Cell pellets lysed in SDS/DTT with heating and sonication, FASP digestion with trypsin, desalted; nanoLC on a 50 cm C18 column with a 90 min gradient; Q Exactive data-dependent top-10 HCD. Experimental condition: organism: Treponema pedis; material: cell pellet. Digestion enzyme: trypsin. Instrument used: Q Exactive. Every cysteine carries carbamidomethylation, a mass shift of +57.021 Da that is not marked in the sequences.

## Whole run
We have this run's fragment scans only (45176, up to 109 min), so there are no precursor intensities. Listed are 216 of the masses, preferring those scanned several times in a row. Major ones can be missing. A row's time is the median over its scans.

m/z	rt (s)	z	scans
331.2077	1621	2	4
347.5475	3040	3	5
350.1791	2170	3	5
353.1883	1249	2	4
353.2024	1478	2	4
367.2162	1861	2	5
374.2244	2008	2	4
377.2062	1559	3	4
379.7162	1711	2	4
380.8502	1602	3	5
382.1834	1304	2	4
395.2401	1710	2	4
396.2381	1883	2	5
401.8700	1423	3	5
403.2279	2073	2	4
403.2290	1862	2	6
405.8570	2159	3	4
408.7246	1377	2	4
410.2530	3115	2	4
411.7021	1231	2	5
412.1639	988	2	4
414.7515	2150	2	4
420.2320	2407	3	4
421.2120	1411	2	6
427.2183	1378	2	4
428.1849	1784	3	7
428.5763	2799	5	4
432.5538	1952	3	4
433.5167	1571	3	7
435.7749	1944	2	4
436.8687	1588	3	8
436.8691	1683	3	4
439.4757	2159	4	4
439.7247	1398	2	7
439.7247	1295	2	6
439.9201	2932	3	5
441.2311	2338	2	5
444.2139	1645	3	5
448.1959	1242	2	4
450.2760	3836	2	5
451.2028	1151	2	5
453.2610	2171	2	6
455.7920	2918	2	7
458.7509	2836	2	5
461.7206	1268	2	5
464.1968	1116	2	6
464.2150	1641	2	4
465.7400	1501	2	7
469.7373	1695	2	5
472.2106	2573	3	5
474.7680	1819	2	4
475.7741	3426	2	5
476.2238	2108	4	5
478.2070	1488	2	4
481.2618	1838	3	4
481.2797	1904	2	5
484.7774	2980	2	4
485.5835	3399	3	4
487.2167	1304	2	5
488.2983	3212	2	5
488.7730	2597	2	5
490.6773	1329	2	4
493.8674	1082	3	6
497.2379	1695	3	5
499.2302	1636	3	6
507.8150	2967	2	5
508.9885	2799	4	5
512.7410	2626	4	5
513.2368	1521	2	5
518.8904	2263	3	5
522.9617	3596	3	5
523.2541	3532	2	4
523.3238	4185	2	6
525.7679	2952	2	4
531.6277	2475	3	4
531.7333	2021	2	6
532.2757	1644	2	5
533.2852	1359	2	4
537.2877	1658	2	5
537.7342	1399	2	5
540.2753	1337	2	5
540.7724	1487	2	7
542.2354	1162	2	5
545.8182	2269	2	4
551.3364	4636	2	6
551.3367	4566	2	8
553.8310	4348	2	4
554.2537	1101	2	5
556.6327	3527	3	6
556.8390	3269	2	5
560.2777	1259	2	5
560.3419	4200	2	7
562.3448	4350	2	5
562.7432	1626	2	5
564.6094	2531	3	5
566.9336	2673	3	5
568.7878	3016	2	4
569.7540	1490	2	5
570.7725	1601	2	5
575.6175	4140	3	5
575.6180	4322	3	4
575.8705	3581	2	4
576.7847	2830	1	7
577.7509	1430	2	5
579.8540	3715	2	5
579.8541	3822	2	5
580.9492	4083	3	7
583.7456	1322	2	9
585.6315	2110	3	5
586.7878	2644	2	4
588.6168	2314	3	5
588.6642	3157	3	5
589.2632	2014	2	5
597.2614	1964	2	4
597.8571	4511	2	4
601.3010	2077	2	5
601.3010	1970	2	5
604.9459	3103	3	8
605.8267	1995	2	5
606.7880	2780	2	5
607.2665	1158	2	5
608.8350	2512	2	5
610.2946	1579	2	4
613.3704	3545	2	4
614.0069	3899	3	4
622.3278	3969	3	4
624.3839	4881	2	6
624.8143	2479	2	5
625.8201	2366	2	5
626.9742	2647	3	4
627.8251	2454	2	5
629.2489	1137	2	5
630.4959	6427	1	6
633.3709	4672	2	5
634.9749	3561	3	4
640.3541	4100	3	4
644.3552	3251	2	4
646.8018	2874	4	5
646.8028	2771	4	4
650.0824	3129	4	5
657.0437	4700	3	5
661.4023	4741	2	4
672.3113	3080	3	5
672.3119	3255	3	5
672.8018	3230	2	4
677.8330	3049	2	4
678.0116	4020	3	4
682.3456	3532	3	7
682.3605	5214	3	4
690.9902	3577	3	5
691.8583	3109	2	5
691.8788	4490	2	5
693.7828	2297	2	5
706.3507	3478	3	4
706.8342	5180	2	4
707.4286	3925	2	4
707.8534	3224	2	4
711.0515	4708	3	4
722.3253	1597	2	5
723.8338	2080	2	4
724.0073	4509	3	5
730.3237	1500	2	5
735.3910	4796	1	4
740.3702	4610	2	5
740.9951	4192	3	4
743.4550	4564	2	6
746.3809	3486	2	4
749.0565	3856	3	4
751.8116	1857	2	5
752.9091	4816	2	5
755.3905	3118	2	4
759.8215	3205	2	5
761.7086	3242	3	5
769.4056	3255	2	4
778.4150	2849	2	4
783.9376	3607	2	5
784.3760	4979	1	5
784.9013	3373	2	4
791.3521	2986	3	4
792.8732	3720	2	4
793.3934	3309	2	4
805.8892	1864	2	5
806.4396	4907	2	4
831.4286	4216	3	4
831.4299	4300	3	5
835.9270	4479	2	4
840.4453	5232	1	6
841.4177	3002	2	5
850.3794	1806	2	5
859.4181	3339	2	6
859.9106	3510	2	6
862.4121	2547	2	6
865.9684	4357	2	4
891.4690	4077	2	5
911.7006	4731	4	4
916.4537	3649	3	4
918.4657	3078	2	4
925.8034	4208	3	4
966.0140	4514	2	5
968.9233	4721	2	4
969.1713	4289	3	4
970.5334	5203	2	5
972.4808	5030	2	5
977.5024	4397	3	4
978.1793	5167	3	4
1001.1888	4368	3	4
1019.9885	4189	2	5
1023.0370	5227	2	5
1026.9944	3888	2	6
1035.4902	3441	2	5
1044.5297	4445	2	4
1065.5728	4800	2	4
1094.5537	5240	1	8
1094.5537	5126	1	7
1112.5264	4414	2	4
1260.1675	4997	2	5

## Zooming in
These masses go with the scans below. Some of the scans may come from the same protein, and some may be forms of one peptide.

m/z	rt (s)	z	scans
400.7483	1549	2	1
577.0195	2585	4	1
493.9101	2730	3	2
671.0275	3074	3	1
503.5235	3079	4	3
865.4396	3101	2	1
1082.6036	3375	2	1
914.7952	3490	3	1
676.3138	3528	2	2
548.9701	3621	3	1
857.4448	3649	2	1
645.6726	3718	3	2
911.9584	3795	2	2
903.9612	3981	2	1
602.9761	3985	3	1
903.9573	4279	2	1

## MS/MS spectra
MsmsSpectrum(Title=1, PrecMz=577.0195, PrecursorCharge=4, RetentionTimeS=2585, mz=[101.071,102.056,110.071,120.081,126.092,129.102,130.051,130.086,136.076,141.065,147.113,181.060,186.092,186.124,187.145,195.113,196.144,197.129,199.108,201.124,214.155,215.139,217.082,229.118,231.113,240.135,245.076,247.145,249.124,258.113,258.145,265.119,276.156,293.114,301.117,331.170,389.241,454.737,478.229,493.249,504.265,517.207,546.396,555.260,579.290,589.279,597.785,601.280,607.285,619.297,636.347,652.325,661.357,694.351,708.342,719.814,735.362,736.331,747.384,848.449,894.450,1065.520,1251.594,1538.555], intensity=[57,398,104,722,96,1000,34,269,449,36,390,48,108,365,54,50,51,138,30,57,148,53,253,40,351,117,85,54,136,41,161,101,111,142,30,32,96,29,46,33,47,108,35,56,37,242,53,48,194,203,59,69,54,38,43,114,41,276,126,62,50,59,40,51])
Proposed peptide: EFGKYELDEEGNFKDDIEK - very strong, 99%
Protein: Lipoprotein (TPE_2738, S5ZXH5, Treponema pedis)
Fragment ions: {"102.056": "a1", "120.081": "F immonium", "129.102": "y1-H2O", "130.086": "y1-NH3", "136.076": "Y immonium", "147.113": "y1", "186.124": "int. GK", "201.124": "int. LD-CO", "217.082": "int. DE-CO", "229.118": "int. LD", "245.076": "int. DE", "249.124": "a2", "258.145": "y2-H2O", "265.119": "int. YE-CO", "276.156": "y2", "293.114": "int. YE", "301.117": "int. EGN", "389.241": "y3", "478.229": "int. GKYE", "504.265": "y4", "589.279": "y10-NH3++", "597.785": "y10++", "601.280": "b15+++", "607.285": "b5-H2O", "619.297": "y5", "719.814": "y12++", "736.331": "b6-H2O", "747.384": "y6", "894.450": "y7", "1065.520": "y9"}

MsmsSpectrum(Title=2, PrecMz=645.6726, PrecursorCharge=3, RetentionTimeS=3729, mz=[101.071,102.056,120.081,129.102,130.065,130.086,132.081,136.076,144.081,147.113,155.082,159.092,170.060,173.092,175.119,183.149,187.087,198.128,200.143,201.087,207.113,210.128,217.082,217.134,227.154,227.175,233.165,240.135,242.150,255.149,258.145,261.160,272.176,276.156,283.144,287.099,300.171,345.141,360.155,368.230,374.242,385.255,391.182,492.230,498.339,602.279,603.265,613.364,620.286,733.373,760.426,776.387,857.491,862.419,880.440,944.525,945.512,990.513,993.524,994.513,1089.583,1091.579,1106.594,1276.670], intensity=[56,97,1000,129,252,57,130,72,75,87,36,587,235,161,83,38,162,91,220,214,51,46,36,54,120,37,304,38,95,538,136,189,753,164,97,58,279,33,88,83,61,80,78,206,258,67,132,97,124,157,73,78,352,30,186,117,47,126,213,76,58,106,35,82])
Proposed peptide: FLGDNIWVTLTEENRK - strong, 90%
Protein: Lipoprotein (TPE_2738, S5ZXH5, Treponema pedis)
Fragment ions: {"102.056": "E immonium", "120.081": "F immonium", "129.102": "y1-H2O", "130.086": "y1-NH3", "147.113": "y1", "159.092": "W immonium", "233.165": "a2", "261.160": "b2", "287.099": "int. GDN", "300.171": "b3-H2O", "776.387": "y6", "990.513": "y8", "1089.583": "y9"}

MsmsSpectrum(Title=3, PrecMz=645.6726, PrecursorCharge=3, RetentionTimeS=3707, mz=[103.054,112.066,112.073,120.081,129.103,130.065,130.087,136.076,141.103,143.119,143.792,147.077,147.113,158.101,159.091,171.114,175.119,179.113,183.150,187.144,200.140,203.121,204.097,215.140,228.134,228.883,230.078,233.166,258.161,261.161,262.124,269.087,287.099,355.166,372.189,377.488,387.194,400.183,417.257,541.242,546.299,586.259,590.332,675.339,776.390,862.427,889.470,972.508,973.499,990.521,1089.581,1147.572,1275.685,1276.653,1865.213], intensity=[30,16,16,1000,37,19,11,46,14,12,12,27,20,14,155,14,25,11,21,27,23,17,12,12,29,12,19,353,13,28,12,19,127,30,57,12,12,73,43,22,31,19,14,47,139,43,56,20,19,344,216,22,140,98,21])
Same precursor as scan 2 and at about the same time. Recurring here: that scan's b2, y1, y6, y8 and y9.
Proposed peptide: FLGDNIWVTLTEENRK - very strong, 99%
Protein: Lipoprotein (TPE_2738, S5ZXH5, Treponema pedis)
Fragment ions: {"120.081": "F immonium", "129.103": "y1-H2O", "130.087": "y1-NH3", "143.119": "int. LG-CO", "147.113": "y1", "159.091": "W immonium", "171.114": "int. LG", "187.144": "int. TL-CO", "200.140": "int. NI-CO", "215.140": "int. TL", "228.134": "int. NI", "230.078": "int. DN", "233.166": "a2", "261.161": "b2", "287.099": "int. GDN", "400.183": "int. LGDN", "417.257": "y3", "546.299": "y4", "675.339": "y5", "776.390": "y6", "889.470": "y7", "972.508": "y8-H2O", "973.499": "y8-NH3", "990.521": "y8", "1089.581": "y9", "1275.685": "y10"}

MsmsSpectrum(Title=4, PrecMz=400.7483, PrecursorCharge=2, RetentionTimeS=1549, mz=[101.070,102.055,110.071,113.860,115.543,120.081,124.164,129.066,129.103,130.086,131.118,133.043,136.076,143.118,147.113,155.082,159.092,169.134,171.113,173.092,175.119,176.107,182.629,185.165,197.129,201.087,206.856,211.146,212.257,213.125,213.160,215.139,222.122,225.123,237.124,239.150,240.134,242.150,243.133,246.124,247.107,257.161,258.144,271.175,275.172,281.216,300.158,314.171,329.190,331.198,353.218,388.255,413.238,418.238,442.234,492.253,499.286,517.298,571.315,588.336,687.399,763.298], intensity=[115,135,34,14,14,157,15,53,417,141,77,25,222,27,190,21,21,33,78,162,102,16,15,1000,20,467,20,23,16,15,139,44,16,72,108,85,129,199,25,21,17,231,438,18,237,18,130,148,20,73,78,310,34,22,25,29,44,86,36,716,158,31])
Proposed peptide: LVAELQK - very strong, 98%
Protein: Lipoprotein (TPE_2738, S5ZXH5, Treponema pedis)
Fragment ions: {"101.070": "Q immonium", "102.055": "E immonium", "129.103": "y1-H2O", "130.086": "y1-NH3", "143.118": "int. VA-CO", "147.113": "y1", "171.113": "int. VA", "173.092": "int. AE-CO", "185.165": "a2", "201.087": "int. AE", "213.160": "b2", "215.139": "int. EL-CO", "225.123": "int. EL-H2O", "242.150": "int. LQ", "243.133": "int. EL", "257.161": "y2-H2O", "258.144": "y2-NH3", "275.172": "y2", "300.158": "int. VAE", "314.171": "int. AEL", "388.255": "y3", "413.238": "b4", "499.286": "y4-H2O", "517.298": "y4", "588.336": "y5", "687.399": "y6"}

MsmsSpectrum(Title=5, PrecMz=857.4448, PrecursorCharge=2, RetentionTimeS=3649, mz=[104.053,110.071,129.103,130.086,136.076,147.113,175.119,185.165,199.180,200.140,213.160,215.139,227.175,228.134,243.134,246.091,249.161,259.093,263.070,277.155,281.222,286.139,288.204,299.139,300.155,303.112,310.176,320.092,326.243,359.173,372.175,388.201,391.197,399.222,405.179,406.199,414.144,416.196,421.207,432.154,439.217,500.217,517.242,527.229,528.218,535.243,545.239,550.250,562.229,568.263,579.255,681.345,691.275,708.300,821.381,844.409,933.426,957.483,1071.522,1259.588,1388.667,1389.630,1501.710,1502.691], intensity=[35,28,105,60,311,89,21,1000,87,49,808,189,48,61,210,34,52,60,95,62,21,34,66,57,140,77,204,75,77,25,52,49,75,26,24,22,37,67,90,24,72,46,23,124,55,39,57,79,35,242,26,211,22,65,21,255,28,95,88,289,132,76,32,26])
Proposed peptide: VIIEGMNLYIEEYK - very strong, 99%
Protein: Lipoprotein (TPE_2738, S5ZXH5, Treponema pedis)
Fragment ions: {"104.053": "M immonium", "129.103": "y1-H2O", "130.086": "y1-NH3", "136.076": "Y immonium", "147.113": "y1", "185.165": "a2", "199.180": "int. II-CO", "200.140": "int. NL-CO", "213.160": "b2", "215.139": "int. IE-CO", "227.175": "int. II", "228.134": "int. NL", "243.134": "int. IE", "246.091": "int. MN", "249.161": "int. LY-CO", "259.093": "int. EE", "277.155": "int. LY", "300.155": "int. IEG", "303.112": "int. GMN", "310.176": "y2", "326.243": "b3", "359.173": "int. MNL", "372.175": "int. IEE", "391.197": "int. NLY", "406.199": "int. YIE", "416.196": "int. GMNL", "421.207": "y3-H2O", "432.154": "int. EGMN", "439.217": "y3", "535.243": "int. YIEE", "550.250": "y4-H2O", "568.263": "y4", "681.345": "y5", "844.409": "y6", "957.483": "y7", "1071.522": "y8", "1259.588": "y10", "1501.710": "y12"}

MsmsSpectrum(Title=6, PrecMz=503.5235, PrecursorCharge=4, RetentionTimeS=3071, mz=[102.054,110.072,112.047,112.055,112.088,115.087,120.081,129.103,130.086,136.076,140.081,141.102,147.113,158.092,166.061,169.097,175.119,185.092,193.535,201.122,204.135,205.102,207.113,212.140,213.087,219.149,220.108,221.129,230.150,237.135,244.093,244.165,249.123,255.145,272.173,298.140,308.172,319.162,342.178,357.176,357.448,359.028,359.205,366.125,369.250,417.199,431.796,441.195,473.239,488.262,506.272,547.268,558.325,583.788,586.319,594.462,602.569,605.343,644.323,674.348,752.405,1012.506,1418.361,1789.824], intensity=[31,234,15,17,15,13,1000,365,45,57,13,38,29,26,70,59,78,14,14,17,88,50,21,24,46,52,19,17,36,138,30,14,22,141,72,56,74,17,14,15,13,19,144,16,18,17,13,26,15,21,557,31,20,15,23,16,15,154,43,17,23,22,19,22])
Proposed peptide: TKNEIKPAEFTFVFSPR - very strong, 98%
Protein: Lipoprotein (TPE_2738, S5ZXH5, Treponema pedis)
Fragment ions: {"112.088": "R-NH3 immonium", "120.081": "F immonium", "141.102": "int. PA-CO", "158.092": "y1-NH3", "169.097": "int. PA", "175.119": "y1", "185.092": "int. SP", "212.140": "b2-H2O", "221.129": "int. FT-CO", "230.150": "b2", "244.093": "int. NE", "249.123": "int. FT", "255.145": "y2-NH3", "272.173": "y2", "298.140": "int. PAE", "342.178": "y3-NH3", "357.176": "int. NEI", "359.205": "y3", "473.239": "b4", "488.262": "y4-H2O", "506.272": "y4", "558.325": "a5", "586.319": "b5", "605.343": "y5", "752.405": "y6"}

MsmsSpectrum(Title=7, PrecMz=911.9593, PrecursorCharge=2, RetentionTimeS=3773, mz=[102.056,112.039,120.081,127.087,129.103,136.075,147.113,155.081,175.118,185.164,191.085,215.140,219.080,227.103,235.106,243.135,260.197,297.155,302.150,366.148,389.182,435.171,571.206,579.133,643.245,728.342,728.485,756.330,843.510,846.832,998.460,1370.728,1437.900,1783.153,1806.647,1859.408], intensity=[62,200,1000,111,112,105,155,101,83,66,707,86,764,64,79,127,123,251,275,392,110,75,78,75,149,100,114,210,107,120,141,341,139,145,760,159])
Proposed peptide: M[+15.9949]AFSPAQCADIIEILK - strong, 90%
Protein: Lipoprotein (TPE_2738, S5ZXH5, Treponema pedis)
Fragment ions: {"102.056": "E immonium", "120.081": "F immonium", "129.103": "y1-H2O", "147.113": "y1", "155.081": "b2-CH4SO", "191.085": "a2", "215.140": "int. IE-CO", "219.080": "b2", "235.106": "int. FS", "243.135": "int. IE", "260.197": "y2", "297.155": "int. PAQ", "302.150": "b3-CH4SO", "366.148": "b3", "389.182": "b4-CH4SO", "435.171": "b4-H2O", "643.245": "int. PAQCAD", "728.485": "y6", "843.510": "y7", "1370.728": "y12"}

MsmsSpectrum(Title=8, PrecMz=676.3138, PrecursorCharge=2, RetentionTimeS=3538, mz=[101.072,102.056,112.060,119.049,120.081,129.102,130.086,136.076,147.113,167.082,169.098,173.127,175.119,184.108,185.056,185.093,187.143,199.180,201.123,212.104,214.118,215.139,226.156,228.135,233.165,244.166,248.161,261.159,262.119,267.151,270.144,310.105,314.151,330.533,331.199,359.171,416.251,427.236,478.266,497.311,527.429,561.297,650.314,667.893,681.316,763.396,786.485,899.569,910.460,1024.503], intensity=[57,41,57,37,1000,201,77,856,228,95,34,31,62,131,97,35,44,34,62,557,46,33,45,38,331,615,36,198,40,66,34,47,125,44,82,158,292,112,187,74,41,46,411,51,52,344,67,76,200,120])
Proposed peptide: DDPNFLGDFSPK - very strong, 99%
Protein: Lipoprotein (TPE_2738, S5ZXH5, Treponema pedis)
Fragment ions: {"120.081": "F immonium", "129.102": "y1-H2O", "130.086": "y1-NH3", "147.113": "y1", "167.082": "int. SP-H2O", "184.108": "int. PN-CO", "185.093": "int. SP", "212.104": "int. PN", "226.156": "y2-H2O", "233.165": "int. FL-CO", "244.166": "y2", "261.159": "int. FL", "262.119": "int. NF", "310.105": "b3-H2O", "331.199": "y3", "359.171": "int. PNF", "478.266": "y4", "650.314": "y6", "763.396": "y7", "910.460": "y8", "1024.503": "y9"}

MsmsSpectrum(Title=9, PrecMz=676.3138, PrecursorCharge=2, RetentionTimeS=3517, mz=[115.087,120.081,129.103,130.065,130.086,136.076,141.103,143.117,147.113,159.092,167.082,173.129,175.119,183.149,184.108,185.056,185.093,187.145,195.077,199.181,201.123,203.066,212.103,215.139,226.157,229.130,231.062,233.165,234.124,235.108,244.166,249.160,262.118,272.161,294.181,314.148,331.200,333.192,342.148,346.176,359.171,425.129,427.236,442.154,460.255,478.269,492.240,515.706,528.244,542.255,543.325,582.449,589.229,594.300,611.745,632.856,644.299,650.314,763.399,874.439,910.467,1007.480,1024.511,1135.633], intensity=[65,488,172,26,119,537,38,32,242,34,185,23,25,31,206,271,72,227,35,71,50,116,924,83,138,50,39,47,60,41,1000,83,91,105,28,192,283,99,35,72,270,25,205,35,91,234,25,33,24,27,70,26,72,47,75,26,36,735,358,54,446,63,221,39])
Same precursor as scan 8 and at about the same time. Shared peaks include that scan's y1, y2, y3, y4, y6, y7, y8 and y9.
Proposed peptide: DDPNFLGDFSPK - very strong, 99%
Protein: Lipoprotein (TPE_2738, S5ZXH5, Treponema pedis)
Fragment ions: {"120.081": "F immonium", "129.103": "y1-H2O", "130.086": "y1-NH3", "147.113": "y1", "167.082": "int. SP-H2O", "184.108": "int. PN-CO", "185.093": "int. SP", "203.066": "a2", "212.103": "int. PN", "226.157": "y2-H2O", "231.062": "b2", "234.124": "int. NF-CO", "235.108": "int. FS", "244.166": "y2", "262.118": "int. NF", "331.200": "y3", "359.171": "int. PNF", "425.129": "b4-NH3", "442.154": "b4", "460.255": "y4-H2O", "478.269": "y4", "589.229": "b5", "650.314": "y6", "763.399": "y7", "910.467": "y8", "1007.480": "y9-NH3", "1024.511": "y9"}

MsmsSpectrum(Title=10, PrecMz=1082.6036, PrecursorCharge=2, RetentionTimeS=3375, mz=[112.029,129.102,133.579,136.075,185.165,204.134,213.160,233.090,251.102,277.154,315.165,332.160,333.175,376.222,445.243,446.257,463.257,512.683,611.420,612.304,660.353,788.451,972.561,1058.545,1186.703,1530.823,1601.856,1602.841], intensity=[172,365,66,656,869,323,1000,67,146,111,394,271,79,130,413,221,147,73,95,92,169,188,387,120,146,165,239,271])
Proposed peptide: no peptide assigned

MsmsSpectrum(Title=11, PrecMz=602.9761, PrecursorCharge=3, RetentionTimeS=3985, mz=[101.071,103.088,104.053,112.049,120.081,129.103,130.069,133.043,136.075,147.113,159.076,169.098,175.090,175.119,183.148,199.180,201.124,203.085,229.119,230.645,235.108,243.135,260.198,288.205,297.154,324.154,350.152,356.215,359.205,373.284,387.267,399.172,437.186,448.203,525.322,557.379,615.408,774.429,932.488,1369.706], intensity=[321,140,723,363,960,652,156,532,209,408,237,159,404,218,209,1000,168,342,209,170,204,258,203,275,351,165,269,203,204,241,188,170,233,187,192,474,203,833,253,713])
Compared with scan 7, the neutral mass is about 16.00 Da lighter. Recurring here: that scan's y1 and y2. Moved by the same mass: that scan's b2 to 203.085, b3 to 350.152.
Proposed peptide: MAFSPAQCADIIEILK - strong, 90%
Protein: Lipoprotein (TPE_2738, S5ZXH5, Treponema pedis)
Fragment ions: {"101.071": "Q immonium", "104.053": "M immonium", "120.081": "F immonium", "129.103": "y1-H2O", "133.043": "C(cam) immonium", "147.113": "y1", "175.090": "a2", "203.085": "b2", "260.198": "y2", "297.154": "int. PAQ", "350.152": "b3", "356.215": "int. IIE", "373.284": "y3", "437.186": "b4", "615.408": "y5"}

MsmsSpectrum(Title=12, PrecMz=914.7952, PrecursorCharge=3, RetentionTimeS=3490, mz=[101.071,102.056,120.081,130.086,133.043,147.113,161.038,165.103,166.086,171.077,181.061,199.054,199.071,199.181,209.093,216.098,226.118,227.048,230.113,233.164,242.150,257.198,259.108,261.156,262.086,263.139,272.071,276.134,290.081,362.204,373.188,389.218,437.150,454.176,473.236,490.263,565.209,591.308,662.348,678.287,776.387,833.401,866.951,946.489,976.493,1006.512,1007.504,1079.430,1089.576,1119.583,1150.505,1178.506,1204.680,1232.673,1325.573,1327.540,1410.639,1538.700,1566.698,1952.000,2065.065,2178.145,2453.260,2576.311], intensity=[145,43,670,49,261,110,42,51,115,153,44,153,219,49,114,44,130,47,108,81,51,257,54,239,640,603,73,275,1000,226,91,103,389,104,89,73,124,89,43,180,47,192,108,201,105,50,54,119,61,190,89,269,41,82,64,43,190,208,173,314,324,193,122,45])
Proposed peptide: CEFQLITNNRPYFILGNATQTNK - very strong, 99%
Protein: Lipoprotein (TPE_2738, S5ZXH5, Treponema pedis)
Fragment ions: {"101.071": "Q immonium", "102.056": "E immonium", "120.081": "F immonium", "130.086": "y1-NH3", "133.043": "a1", "147.113": "y1", "216.098": "int. TN", "230.113": "int. TQ", "242.150": "int. QL", "261.156": "y2", "262.086": "a2", "272.071": "b2-H2O", "276.134": "int. FQ", "290.081": "b2", "362.204": "y3", "389.218": "int. FQL", "437.150": "b3", "473.236": "y4-NH3", "490.263": "y4", "565.209": "b4", "591.308": "y5", "662.348": "y6", "678.287": "b5", "776.387": "y7", "833.401": "y8", "946.489": "y9", "976.493": "y17++", "1089.576": "y19++", "1952.000": "y17", "2065.065": "y18", "2178.145": "y19", "2453.260": "y21"}

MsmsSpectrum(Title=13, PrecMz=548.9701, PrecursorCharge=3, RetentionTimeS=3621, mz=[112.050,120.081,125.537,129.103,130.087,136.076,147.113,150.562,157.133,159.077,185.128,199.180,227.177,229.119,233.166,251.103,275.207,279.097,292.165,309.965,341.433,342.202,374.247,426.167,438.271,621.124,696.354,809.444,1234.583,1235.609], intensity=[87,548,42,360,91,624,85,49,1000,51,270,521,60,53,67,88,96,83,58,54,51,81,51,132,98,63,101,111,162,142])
Proposed peptide: ALIIDYFIEEYKK - very strong, 99%
Protein: tRNA-specific 2-thiouridylase MnmA (trmU, S5ZQN8, Treponema pedis)
Fragment ions: {"120.081": "F immonium", "129.103": "y1-H2O", "130.087": "y1-NH3", "136.076": "Y immonium", "147.113": "y1", "157.133": "a2", "185.128": "b2", "199.180": "int. LI-CO", "227.177": "int. LI", "229.119": "int. ID", "251.103": "int. DY-CO", "275.207": "y2", "279.097": "int. DY", "292.165": "int. YK", "342.202": "int. IID", "426.167": "int. DYF", "438.271": "y3", "696.354": "y5", "809.444": "y6", "1234.583": "y9"}

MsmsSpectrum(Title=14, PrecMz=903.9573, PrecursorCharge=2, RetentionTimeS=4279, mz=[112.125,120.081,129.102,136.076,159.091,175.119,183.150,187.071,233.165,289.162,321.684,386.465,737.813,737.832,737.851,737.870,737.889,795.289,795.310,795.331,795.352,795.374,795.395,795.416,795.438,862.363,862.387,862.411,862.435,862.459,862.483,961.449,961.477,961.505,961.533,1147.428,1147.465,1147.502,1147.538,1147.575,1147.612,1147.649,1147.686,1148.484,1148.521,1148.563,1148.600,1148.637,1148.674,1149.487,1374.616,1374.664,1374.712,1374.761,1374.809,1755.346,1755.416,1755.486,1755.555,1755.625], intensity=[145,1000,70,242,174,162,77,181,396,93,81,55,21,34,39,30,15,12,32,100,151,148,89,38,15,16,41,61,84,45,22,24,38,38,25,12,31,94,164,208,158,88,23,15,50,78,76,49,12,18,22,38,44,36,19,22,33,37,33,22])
Compared with scan 3, this peptide measures about 128.10 Da lighter. Shifted by that mass: scan 3's y3 to 289.162 (y2 here), y8 to 862.435 (y7 here), y9 to 961.505 (y8 here), y10 to 1147.575 (y9 here).
Proposed peptide: FLGDNIWVTLTEENR - strong, 90%
Protein: Lipoprotein (TPE_2738, S5ZXH5, Treponema pedis)
Fragment ions: {"120.081": "F immonium", "159.091": "W immonium", "175.119": "y1", "233.165": "a2", "289.162": "y2", "862.435": "y7", "961.505": "y8", "1147.575": "y9", "1374.712": "y11"}

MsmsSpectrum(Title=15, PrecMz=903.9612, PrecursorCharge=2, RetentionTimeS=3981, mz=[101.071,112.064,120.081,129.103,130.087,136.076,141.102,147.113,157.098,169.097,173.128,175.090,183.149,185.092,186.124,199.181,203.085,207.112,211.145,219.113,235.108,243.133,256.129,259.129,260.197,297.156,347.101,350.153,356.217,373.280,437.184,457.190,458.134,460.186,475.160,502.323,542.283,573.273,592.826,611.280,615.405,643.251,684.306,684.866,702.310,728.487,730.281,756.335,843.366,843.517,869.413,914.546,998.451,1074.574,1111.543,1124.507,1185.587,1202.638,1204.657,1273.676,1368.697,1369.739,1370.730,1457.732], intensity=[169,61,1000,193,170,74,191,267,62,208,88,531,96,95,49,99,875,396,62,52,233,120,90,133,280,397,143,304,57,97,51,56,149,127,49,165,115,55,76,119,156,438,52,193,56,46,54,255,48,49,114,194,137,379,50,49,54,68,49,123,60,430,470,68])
Same neutral mass as scan 11, in a different charge state and at about the same time. Recurring here: that scan's b2, b3, b4, y1, y2, y3 and y5.
Proposed peptide: MAFSPAQCADIIEILK - very strong, 99%
Protein: Lipoprotein (TPE_2738, S5ZXH5, Treponema pedis)
Fragment ions: {"101.071": "Q immonium", "120.081": "F immonium", "129.103": "y1-H2O", "130.087": "y1-NH3", "141.102": "int. PA-CO", "147.113": "y1", "157.098": "int. SP-CO", "169.097": "int. PA", "175.090": "a2", "185.092": "int. SP", "203.085": "b2", "207.112": "int. FS-CO", "219.113": "int. AF", "235.108": "int. FS", "243.133": "int. IE", "256.129": "int. SPA", "260.197": "y2", "297.156": "int. PAQ", "347.101": "int. CAD", "350.153": "b3", "356.217": "int. IIE", "373.280": "y3", "437.184": "b4", "460.186": "int. CADI", "475.160": "int. QCAD", "502.323": "y4", "592.826": "y10-H2O++", "615.405": "y5", "643.251": "int. PAQCAD", "728.487": "y6", "843.517": "y7", "914.546": "y8", "1074.574": "y9", "1202.638": "y10", "1273.676": "y11", "1370.730": "y12"}

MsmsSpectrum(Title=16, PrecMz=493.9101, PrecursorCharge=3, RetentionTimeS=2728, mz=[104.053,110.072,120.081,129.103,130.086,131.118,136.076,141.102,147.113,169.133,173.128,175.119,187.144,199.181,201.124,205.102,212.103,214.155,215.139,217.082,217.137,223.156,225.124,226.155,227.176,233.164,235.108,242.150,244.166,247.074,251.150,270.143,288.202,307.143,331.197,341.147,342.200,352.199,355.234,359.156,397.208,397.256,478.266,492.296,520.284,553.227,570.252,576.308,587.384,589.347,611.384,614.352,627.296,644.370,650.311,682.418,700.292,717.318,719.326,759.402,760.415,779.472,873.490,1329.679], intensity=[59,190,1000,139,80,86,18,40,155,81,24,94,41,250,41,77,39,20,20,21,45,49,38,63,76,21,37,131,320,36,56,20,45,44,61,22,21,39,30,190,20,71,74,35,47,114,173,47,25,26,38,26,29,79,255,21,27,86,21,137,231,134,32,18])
Relative to scan 8, this peptide measures about 128.10 Da heavier. Recurring here: scan 8's y1, y2, y3, y4 and y6.
Proposed peptide: KDDPNFLGDFSPK - very strong, 99%
Protein: Lipoprotein (TPE_2738, S5ZXH5, Treponema pedis)
Fragment ions: {"120.081": "F immonium", "129.103": "y1-H2O", "130.086": "y1-NH3", "147.113": "y1", "212.103": "int. PN", "226.155": "y2-H2O", "235.108": "int. FS", "244.166": "y2", "331.197": "y3", "341.147": "b3-H2O", "359.156": "b3", "478.266": "y4", "553.227": "b5-NH3", "570.252": "b5", "650.311": "y6", "700.292": "b6-NH3", "717.318": "b6"}

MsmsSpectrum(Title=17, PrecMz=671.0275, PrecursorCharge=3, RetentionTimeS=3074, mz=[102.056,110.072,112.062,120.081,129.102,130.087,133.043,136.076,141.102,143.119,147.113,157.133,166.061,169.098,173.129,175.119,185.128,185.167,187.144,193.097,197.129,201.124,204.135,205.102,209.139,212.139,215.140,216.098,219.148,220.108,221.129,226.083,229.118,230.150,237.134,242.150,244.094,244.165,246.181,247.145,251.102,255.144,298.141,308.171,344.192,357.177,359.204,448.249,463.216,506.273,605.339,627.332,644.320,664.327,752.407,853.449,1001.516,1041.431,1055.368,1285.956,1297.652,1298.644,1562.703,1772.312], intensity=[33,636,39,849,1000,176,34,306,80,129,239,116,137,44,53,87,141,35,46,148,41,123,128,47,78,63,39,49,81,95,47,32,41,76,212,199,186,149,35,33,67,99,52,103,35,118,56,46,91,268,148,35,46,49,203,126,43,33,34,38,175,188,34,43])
Same neutral mass as scan 6, in a different charge state and at about the same time. Shared peaks include that scan's b2, y1, y3, y4, y5 and y6.
Proposed peptide: TKNEIKPAEFTFVFSPR - very strong, 99%
Protein: Lipoprotein (TPE_2738, S5ZXH5, Treponema pedis)
Fragment ions: {"102.056": "E immonium", "120.081": "F immonium", "175.119": "y1", "212.139": "b2-H2O", "230.150": "b2", "255.144": "y2-NH3", "298.141": "int. PAE", "344.192": "b3", "357.177": "int. NEI", "359.204": "y3", "506.273": "y4", "605.339": "y5", "752.407": "y6", "853.449": "y7", "1297.652": "y11"}

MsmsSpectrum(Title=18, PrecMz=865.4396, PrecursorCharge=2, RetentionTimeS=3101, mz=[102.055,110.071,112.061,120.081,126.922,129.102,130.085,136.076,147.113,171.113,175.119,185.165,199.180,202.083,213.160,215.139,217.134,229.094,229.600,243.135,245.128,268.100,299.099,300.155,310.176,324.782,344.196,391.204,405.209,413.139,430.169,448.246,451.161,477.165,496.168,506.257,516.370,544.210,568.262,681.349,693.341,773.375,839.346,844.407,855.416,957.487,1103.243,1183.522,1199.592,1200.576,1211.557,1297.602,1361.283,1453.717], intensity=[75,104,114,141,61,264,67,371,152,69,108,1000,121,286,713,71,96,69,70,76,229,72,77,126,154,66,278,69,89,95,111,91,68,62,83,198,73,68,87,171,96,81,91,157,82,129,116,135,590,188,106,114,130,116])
Against scan 5, this peptide measures about 15.99 Da heavier. Recurring here: that scan's b2, y1, y2, y4, y5, y6 and y7.
Proposed peptide: VIIEGM[+15.9949]NLYIEEYK - very strong, 99%
Protein: Lipoprotein (TPE_2738, S5ZXH5, Treponema pedis)
Fragment ions: {"102.055": "E immonium", "129.102": "y1-H2O", "130.085": "y1-NH3", "136.076": "Y immonium", "147.113": "y1", "185.165": "a2", "213.160": "b2", "300.155": "int. IEG", "310.176": "y2", "568.262": "y4", "681.349": "y5", "844.407": "y6", "957.487": "y7", "1453.717": "y12-CH4SO"}

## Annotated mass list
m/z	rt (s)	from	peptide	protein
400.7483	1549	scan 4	LVAELQK	Lipoprotein (S5ZXH5)
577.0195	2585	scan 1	EFGKYELDEEGNFKDDIEK	Lipoprotein (S5ZXH5)
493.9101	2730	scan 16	KDDPNFLGDFSPK	Lipoprotein (S5ZXH5)
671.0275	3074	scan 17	TKNEIKPAEFTFVFSPR	Lipoprotein (S5ZXH5)
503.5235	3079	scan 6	TKNEIKPAEFTFVFSPR	Lipoprotein (S5ZXH5)
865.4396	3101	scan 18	VIIEGM[+15.9949]NLYIEEYK	Lipoprotein (S5ZXH5)
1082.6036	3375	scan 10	unknown	-
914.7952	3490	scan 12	CEFQLITNNRPYFILGNATQTNK	Lipoprotein (S5ZXH5)
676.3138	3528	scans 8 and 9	DDPNFLGDFSPK	Lipoprotein (S5ZXH5)
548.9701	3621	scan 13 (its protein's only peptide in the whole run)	ALIIDYFIEEYKK	trmU (rests on one peptide)
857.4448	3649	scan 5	VIIEGMNLYIEEYK	Lipoprotein (S5ZXH5)
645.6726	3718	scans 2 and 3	FLGDNIWVTLTEENRK	Lipoprotein (S5ZXH5)
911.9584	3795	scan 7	M[+15.9949]AFSPAQCADIIEILK	Lipoprotein (S5ZXH5)
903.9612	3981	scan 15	MAFSPAQCADIIEILK	Lipoprotein (S5ZXH5)
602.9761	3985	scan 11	MAFSPAQCADIIEILK	Lipoprotein (S5ZXH5)
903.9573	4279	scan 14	FLGDNIWVTLTEENR	Lipoprotein (S5ZXH5)

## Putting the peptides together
- Scans 1, 2, 3, 4, 5, 6, 7, 8, 9, 11, 12, 14, 15, 16, 17 and 18: 10 peptides of Lipoprotein (TPE_2738, S5ZXH5, Treponema pedis). These scans cover residues 27-39, 52-68, 78-107, 146-168, 178-193 and 200-225 of its 242 residues.